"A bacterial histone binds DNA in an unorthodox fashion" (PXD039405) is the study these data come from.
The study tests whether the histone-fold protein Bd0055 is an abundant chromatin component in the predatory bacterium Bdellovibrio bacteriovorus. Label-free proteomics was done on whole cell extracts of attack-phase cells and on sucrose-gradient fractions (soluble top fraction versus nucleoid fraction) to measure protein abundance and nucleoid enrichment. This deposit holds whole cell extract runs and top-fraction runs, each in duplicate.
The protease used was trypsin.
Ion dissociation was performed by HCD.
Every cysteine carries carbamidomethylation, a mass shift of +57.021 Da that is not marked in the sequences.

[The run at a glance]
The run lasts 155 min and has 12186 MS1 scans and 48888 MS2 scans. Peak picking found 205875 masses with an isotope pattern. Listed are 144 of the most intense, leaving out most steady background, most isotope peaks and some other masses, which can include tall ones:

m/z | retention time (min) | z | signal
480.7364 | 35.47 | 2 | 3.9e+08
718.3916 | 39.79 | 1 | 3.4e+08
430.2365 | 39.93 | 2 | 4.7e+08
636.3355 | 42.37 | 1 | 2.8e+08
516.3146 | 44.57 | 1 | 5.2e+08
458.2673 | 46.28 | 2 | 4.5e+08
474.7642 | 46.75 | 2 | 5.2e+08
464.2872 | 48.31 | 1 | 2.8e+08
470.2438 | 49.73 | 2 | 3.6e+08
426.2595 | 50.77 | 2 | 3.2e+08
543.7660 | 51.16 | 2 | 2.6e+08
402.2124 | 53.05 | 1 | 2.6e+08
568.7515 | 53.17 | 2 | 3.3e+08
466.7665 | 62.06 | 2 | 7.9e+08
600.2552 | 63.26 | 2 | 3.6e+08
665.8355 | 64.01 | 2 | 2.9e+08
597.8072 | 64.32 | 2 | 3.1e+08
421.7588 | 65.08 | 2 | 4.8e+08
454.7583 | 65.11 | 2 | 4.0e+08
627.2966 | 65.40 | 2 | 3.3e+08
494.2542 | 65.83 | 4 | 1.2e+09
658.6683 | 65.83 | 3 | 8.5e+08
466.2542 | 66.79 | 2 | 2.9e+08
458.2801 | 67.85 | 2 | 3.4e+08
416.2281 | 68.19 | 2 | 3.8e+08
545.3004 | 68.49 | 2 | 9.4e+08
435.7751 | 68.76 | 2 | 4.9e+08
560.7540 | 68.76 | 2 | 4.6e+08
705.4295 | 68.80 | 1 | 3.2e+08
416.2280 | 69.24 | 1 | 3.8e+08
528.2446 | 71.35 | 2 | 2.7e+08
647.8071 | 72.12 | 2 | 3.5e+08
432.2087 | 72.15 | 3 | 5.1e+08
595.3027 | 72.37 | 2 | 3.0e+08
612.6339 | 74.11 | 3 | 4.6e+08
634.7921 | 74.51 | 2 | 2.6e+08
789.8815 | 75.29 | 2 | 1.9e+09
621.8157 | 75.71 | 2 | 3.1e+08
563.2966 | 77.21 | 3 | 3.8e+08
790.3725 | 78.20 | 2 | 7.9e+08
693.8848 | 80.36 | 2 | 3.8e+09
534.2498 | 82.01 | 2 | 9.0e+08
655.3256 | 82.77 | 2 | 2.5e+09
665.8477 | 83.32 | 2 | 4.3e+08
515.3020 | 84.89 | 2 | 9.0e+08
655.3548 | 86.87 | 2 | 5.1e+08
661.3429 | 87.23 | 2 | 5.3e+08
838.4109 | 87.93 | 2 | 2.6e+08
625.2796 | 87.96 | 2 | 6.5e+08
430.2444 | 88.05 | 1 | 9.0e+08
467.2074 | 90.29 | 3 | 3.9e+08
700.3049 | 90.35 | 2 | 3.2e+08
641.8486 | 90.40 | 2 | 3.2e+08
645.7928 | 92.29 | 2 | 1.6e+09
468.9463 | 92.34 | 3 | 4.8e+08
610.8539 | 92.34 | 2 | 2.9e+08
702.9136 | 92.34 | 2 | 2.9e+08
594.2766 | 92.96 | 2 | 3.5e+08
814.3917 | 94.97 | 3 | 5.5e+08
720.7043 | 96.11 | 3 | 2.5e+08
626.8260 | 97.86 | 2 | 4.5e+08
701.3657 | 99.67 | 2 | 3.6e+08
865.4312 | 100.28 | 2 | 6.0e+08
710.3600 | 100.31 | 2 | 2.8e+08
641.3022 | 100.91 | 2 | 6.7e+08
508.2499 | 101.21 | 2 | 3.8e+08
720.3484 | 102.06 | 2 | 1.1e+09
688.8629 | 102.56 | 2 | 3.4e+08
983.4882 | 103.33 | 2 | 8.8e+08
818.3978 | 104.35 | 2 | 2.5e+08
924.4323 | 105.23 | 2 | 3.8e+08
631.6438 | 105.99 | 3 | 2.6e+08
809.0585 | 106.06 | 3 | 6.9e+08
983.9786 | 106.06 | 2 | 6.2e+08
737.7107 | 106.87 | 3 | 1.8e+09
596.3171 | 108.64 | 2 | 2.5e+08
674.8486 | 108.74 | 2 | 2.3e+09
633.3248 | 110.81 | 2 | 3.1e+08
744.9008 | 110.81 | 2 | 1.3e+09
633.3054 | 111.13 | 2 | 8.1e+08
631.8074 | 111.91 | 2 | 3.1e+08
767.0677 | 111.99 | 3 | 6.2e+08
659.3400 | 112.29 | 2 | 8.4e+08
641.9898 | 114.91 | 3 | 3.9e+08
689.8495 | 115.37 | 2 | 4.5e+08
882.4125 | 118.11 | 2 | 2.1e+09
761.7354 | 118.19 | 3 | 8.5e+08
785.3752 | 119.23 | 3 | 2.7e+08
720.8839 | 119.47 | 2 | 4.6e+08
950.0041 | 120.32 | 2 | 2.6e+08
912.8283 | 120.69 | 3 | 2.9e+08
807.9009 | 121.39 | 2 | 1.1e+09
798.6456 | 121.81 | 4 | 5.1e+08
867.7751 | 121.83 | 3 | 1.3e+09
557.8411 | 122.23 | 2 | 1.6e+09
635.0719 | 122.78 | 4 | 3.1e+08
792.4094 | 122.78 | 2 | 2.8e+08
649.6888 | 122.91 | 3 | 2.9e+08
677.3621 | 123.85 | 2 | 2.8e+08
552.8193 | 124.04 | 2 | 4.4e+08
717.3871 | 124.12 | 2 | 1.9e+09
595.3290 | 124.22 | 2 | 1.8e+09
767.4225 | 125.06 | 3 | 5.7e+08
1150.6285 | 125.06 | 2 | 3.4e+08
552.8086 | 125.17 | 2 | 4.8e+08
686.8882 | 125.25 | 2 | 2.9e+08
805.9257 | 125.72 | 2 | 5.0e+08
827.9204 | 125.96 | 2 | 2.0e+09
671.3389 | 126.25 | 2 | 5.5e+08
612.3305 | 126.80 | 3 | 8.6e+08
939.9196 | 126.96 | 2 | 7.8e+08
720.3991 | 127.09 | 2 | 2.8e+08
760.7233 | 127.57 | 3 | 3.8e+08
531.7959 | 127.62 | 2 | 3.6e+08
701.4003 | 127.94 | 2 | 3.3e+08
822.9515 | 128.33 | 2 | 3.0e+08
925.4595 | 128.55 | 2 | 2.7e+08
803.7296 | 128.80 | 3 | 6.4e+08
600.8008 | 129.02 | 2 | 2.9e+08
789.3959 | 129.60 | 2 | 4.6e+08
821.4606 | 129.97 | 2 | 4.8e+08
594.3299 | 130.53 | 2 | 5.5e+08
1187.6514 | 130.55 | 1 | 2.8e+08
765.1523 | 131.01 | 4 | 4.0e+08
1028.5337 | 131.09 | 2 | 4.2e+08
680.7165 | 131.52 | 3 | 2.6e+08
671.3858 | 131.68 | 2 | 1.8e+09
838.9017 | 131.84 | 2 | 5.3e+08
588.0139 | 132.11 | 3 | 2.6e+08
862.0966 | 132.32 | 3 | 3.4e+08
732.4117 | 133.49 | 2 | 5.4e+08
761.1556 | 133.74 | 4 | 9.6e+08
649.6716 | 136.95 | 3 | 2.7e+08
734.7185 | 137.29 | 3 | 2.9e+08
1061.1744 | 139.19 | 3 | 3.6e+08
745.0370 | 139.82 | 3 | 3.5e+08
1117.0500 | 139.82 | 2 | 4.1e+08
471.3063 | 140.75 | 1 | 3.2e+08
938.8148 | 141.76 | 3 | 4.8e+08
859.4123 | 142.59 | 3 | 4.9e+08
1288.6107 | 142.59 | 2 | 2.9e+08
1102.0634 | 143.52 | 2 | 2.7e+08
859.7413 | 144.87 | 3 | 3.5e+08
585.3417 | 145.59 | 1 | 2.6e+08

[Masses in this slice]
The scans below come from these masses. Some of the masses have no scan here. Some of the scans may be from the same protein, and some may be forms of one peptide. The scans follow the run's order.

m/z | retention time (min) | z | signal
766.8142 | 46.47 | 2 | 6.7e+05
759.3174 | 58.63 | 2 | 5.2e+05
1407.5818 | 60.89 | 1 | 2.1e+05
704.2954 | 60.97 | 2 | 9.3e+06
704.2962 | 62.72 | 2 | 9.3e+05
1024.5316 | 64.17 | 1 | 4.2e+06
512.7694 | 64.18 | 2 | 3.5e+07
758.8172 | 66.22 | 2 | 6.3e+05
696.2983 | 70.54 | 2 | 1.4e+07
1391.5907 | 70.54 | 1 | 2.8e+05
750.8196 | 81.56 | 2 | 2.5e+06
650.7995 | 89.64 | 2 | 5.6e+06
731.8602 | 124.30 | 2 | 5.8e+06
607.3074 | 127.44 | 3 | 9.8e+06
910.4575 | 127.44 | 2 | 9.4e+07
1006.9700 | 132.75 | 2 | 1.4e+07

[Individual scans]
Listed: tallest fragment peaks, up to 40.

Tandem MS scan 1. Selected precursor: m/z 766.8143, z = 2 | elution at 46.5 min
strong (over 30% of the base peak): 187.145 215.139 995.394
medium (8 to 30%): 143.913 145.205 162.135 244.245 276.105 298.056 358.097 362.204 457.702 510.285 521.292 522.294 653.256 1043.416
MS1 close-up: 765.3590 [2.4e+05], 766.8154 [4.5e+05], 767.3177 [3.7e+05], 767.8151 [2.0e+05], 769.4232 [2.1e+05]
Peptide: TLMQM[+15.9949]CQDM[+15.9949]SQK
Confidence: 0.25
Other candidates: TLM[+15.9949]QM[+15.9949]CQDMSQK (confidence 0.25); TLM[+15.9949]QMCQDM[+15.9949]SQK (confidence 0.05)
The doubt is over which residue is modified.
Peaks accounted for (best match): 187.145 a2, 215.139 b2, 362.204 y3, 995.394 y8-CH4SO

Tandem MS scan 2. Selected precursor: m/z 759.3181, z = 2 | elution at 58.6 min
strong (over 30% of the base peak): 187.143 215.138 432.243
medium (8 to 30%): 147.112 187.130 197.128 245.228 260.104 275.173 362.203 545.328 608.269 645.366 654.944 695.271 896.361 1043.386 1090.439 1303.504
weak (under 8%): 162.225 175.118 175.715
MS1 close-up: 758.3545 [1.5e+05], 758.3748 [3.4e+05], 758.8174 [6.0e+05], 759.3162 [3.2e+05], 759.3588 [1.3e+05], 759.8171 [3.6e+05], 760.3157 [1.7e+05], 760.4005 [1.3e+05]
Peptide: TLMQM[+15.9949]CQDMSQK selected as M+1
Confidence: 0.98
Other candidates: none in contention
Peaks accounted for: 147.112 y1, 187.143 a2, 197.128 b2-H2O, 215.138 b2, 260.104 int MQ, 275.173 y2, 362.203 y3, 608.269 y5, 896.361 y7, 1043.386 y8

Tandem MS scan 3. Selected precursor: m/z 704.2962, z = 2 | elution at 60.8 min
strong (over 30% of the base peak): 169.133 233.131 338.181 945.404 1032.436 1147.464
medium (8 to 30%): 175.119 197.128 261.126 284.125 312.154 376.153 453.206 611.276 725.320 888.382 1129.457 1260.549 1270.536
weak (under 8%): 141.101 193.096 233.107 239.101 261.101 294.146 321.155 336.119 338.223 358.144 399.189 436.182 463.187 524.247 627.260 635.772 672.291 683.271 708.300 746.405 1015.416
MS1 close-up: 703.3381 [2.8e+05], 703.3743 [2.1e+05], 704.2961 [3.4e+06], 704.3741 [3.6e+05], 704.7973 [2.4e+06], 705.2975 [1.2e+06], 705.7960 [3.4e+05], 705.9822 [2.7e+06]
Peptide: M[+15.9949]LDSGYNSADYR
Confidence: 0.99
Other candidates: none in contention
Peaks accounted for: 175.119 y1, 197.128 b2-CH4SO, 233.131 a2, 261.126 b2, 312.154 b3-CH4SO, 321.155 y2-NH3, 338.181 y2, 358.144 b3-H2O, 376.153 b3, 399.189 b4-CH4SO, 436.182 y3-NH3, 453.206 y3, 463.187 b4, 524.247 y4, 611.276 y5, 672.291 prec-CH4SO²⁺, 683.271 b6, 708.300 y6-NH3, 725.320 y6, 888.382 y7, 945.404 y8, 1015.416 y9-NH3, 1032.436 y9, 1129.457 y10-H2O, 1147.464 y10, 1260.549 y11

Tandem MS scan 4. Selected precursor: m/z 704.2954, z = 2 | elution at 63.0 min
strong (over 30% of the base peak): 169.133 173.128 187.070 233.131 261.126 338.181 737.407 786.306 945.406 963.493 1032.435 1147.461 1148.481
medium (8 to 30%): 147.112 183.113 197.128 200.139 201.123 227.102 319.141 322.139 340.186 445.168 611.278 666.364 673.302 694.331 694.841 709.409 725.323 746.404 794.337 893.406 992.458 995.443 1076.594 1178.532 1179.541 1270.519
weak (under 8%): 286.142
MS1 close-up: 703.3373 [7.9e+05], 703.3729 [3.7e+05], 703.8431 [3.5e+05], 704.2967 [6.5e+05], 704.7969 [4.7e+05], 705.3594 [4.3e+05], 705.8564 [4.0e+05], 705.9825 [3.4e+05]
Same precursor as scan 3, but 2 min later. Recurring here: scan 3's b2, y2, y5, y6, y8, y9 and y10.
Peptide: M[+15.9949]LDSGYNSADYR
Confidence: 0.99
Other candidates: none in contention
Peaks accounted for: 197.128 b2-CH4SO, 233.131 a2, 261.126 b2, 338.181 y2, 611.278 y5, 725.323 y6, 945.406 y8, 1032.435 y9, 1147.461 y10

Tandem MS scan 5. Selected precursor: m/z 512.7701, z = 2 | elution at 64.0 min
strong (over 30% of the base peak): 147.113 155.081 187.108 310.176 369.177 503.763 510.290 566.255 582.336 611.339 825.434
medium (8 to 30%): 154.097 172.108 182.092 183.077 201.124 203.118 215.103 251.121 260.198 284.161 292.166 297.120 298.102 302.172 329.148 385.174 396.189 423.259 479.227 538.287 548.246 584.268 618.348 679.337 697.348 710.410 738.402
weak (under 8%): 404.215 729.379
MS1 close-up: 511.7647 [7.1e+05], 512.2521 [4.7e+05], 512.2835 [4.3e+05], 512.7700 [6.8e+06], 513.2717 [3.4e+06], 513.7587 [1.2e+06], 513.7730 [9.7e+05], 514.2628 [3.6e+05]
Peptide: QADVTSIYK
Confidence: 0.99
Other candidates: none in contention
Peaks accounted for: 147.113 y1, 172.108 a2, 182.092 b2-H2O, 183.077 b2-NH3, 187.108 int DV-CO, 201.124 int VT, 215.103 int DV, 284.161 int TSI-H2O, 292.166 y2-H2O, 297.120 b3-H2O, 298.102 b3-NH3, 302.172 int TSI, 310.176 y2, 396.189 b4-H2O, 404.215 y7-H2O²⁺, 423.259 y3, 503.763 prec-H2O²⁺, 510.290 y4, 584.268 b6-H2O, 611.339 y5, 697.348 b7-H2O, 710.410 y6, 825.434 y7

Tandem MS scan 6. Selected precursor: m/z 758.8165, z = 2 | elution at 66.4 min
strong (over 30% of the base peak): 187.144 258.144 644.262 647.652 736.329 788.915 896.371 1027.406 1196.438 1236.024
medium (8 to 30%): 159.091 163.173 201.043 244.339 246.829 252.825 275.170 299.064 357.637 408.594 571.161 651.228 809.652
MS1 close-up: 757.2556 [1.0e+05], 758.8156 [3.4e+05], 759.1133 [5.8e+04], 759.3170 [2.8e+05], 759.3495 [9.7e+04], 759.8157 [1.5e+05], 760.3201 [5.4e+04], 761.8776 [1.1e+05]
Peptide: TLM[+15.9949]QMCQDMSQK
Confidence: 0.90
Other candidates: none in contention
Peaks accounted for: 187.144 a2, 258.144 y2-NH3, 275.170 y2, 736.329 y6, 896.371 y7, 1027.406 y8

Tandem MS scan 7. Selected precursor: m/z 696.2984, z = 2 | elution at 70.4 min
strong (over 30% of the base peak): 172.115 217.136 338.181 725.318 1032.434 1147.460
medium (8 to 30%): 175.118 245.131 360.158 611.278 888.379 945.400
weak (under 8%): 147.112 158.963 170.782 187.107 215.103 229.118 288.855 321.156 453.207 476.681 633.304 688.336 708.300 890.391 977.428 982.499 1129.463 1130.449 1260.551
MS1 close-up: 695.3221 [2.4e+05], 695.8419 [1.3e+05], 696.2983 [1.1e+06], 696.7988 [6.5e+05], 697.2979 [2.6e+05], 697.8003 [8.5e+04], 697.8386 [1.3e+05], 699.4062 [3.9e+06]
Against scan 4, this peptide measures about 15.99 Da lighter. Recurring here: that scan's y2, y5, y6, y8, y9 and y10. Moved by the same mass: that scan's b2 to 245.131.
Peptide: MLDSGYNSADYR
Confidence: 0.99
Other candidates: none in contention
Peaks accounted for: 175.118 y1, 217.136 a2, 229.118 int LD, 245.131 b2, 321.156 y2-NH3, 338.181 y2, 360.158 b3, 453.207 y3, 611.278 y5, 725.318 y6, 888.379 y7, 945.400 y8, 1032.434 y9, 1147.460 y10, 1260.551 y11

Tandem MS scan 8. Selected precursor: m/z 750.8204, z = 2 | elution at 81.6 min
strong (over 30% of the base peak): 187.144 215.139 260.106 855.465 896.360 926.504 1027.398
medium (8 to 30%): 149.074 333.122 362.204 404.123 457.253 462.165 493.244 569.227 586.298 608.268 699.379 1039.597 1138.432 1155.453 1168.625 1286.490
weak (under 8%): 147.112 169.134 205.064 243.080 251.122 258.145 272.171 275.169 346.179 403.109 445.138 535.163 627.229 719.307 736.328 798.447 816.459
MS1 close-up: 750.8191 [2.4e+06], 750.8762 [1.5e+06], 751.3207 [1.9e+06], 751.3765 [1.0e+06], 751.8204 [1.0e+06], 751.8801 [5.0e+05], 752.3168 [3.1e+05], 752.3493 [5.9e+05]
Relative to scan 6, the neutral mass is about 15.99 Da lighter. Recurring here: that scan's y2, y6, y7 and y8.
Peptide: TLMQMCQDMSQK
Confidence: 0.99
Other candidates: none in contention
Peaks accounted for: 147.112 y1, 187.144 a2, 215.139 b2, 258.145 y2-NH3, 260.106 int MQ, 275.169 y2, 346.179 b3, 362.204 y3, 404.123 int CQD, 493.244 y4, 535.163 int MCQD, 569.227 y9-H2O²⁺, 608.268 y5, 719.307 y6-NH3, 736.328 y6, 896.360 y7, 1027.398 y8, 1138.432 y9-NH3, 1155.453 y9, 1286.490 y10
Apparently also in the isolation window: M[+15.9949]GQEIAGVIEANPR, 2+, precursor 750.88. Ions: 205.064 b2, 272.171 y2, 333.122 b3, 457.253 y4, 462.165 b4, 699.379 y6, 798.447 y7, 855.465 y8, 926.504 y9, 1168.625 y11

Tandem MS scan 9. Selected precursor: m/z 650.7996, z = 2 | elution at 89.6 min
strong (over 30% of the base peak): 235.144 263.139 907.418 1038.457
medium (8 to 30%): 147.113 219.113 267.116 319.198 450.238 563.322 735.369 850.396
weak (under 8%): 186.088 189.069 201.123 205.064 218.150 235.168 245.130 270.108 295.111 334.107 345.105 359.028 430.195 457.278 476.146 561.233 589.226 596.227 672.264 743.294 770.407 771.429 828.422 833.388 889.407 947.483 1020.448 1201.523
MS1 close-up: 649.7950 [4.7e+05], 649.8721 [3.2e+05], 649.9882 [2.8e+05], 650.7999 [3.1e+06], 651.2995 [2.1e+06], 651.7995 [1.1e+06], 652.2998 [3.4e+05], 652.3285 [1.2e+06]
Peptide: VYMGN[+0.9840]GDIMTAK
Confidence: 0.99
Other candidates: none in contention
Peaks accounted for: 147.113 y1, 189.069 int MG, 201.123 y2-NH3, 218.150 y2, 235.144 a2, 245.130 b2-H2O, 263.139 b2, 267.116 int YM-CO, 295.111 int YM, 319.198 y3, 345.105 int GN[+0.9840]GD, 450.238 y4, 563.322 y5, 735.369 y7, 850.396 y8, 889.407 y9-H2O, 907.418 y9, 1020.448 y10-H2O, 1038.457 y10, 1201.523 y11

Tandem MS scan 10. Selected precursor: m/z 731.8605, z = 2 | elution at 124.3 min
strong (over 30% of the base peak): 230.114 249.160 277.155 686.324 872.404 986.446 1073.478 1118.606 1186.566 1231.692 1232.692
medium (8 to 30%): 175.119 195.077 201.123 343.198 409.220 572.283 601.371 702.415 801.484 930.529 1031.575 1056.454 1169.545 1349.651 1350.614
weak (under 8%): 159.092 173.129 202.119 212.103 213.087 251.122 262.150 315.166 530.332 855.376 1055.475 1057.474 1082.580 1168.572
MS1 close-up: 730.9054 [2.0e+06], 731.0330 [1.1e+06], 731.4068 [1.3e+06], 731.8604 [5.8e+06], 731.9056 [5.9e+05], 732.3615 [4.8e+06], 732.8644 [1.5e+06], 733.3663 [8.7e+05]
Peptide: LYLSNWNYFSR
Confidence: 0.99
Other candidates: none in contention
Peaks accounted for: 159.092 immonium W, 173.129 int LS-CO, 175.119 y1, 201.123 int LS, 249.160 a2, 262.150 y2, 277.155 b2, 315.166 int LSN, 409.220 y3, 572.283 y4, 686.324 y5, 855.376 y6-NH3, 872.404 y6, 986.446 y7, 1055.475 y8-H2O, 1056.454 y8-NH3, 1073.478 y8, 1169.545 y9-NH3, 1186.566 y9
Apparently also in the isolation window: TQLSTEVTALLER, 2+, precursor 730.90. Ions: 230.114 b2, 343.198 b3, 530.332 y4, 601.371 y5, 702.415 y6, 801.484 y7, 930.529 y8, 1031.575 y9, 1118.606 y10, 1231.692 y11

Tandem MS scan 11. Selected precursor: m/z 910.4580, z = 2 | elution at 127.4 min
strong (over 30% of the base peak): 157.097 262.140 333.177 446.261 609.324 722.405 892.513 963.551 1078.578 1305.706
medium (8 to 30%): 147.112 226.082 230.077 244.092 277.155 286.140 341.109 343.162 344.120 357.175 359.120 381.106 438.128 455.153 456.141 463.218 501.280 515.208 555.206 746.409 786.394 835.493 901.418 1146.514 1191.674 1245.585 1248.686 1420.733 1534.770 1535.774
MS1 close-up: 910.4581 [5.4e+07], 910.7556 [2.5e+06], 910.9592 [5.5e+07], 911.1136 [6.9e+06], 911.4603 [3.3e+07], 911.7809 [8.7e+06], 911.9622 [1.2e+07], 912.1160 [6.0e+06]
Peptide: GVENDGGLDAGLIYLADK
Confidence: 0.99
Other candidates: none in contention
Peaks accounted for: 147.112 y1, 157.097 b2, 226.082 int EN-H2O, 230.077 int ND, 244.092 int EN, 262.140 y2, 277.155 int IY, 286.140 b3, 333.177 y3, 341.109 int END-H2O, 343.162 int VEN, 344.120 int NDGG, 357.175 int GLDA, 359.120 int END, 446.261 y4, 463.218 int YLAD, 515.208 b5, 555.206 b6-NH3, 609.324 y5, 722.405 y6, 835.493 y7, 892.513 y8, 963.551 y9, 1078.578 y10, 1248.686 y12, 1305.706 y13, 1420.733 y14, 1534.770 y15, 1535.774 y15 iso1

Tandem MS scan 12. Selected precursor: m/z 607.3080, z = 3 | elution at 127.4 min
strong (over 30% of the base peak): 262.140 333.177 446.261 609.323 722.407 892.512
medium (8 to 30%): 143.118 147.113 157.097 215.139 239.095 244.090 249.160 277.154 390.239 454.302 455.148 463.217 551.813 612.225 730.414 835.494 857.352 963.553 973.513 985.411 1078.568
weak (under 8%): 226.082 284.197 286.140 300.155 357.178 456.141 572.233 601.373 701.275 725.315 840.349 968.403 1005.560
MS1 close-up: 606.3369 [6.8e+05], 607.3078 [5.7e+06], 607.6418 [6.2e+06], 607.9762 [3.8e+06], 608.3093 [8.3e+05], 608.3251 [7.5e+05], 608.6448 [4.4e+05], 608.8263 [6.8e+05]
The same neutral mass as scan 11, in a different charge state and at about the same time. Shared peaks include scan 11's y3, y4, y5, y6, y7, y8, y9 and y10.
Peptide: GVENDGGLDAGLIYLADK
Confidence: 0.99
Other candidates: none in contention
Peaks accounted for: 147.113 y1, 157.097 b2, 249.160 int IY-CO, 262.140 y2, 277.154 int IY, 284.197 int GLI, 286.140 b3, 300.155 int LDA, 333.177 y3, 357.178 int GLDA, 390.239 int LIY, 446.261 y4, 463.217 int YLAD, 572.233 b6, 609.323 y5, 612.225 b7-NH3, 722.407 y6, 725.315 b8-NH3, 835.494 y7, 892.512 y8, 963.553 y9, 968.403 b11-NH3, 1078.568 y10

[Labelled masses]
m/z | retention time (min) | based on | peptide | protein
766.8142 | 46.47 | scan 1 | TLMQM[+15.9949]CQDM[+15.9949]SQK (only a guess) | Uncharacterized protein (Q6ML11), if the peptide is right
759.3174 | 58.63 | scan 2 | TLMQM[+15.9949]CQDMSQK selected as M+1 | Uncharacterized protein (Q6ML11)
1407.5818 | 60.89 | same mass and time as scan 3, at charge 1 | M[+15.9949]LDSGYNSADYR | Uncharacterized protein (Q6ML11)
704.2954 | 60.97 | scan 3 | M[+15.9949]LDSGYNSADYR | Uncharacterized protein (Q6ML11)
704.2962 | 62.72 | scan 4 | M[+15.9949]LDSGYNSADYR | Uncharacterized protein (Q6ML11)
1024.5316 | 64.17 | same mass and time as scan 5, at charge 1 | QADVTSIYK | Uncharacterized protein (Q6ML11)
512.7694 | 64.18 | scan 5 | QADVTSIYK | Uncharacterized protein (Q6ML11)
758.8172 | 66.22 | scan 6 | TLM[+15.9949]QMCQDMSQK | Uncharacterized protein (Q6ML11)
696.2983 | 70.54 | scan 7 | MLDSGYNSADYR | Uncharacterized protein (Q6ML11)
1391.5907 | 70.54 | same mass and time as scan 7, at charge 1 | MLDSGYNSADYR | Uncharacterized protein (Q6ML11)
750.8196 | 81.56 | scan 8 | TLMQMCQDMSQK | Uncharacterized protein (Q6ML11)
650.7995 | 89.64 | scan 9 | VYMGN[+0.9840]GDIMTAK | Uncharacterized protein (Q6ML11)
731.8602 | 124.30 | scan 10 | LYLSNWNYFSR | Uncharacterized protein (Q6ML11)
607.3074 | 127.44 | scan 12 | GVENDGGLDAGLIYLADK | Uncharacterized protein (Q6ML11)
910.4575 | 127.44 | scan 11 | GVENDGGLDAGLIYLADK | Uncharacterized protein (Q6ML11)
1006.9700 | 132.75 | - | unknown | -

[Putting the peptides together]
- Scans 2, 3, 4, 5, 6, 7, 8, 9, 10, 11 and 12: 6 peptides of Uncharacterized protein (Bd2212, Q6ML11). These scans cover residues 311-322, 350-367, 376-396 and 403-425 of its 995 residues. Scan 1 may belong here too.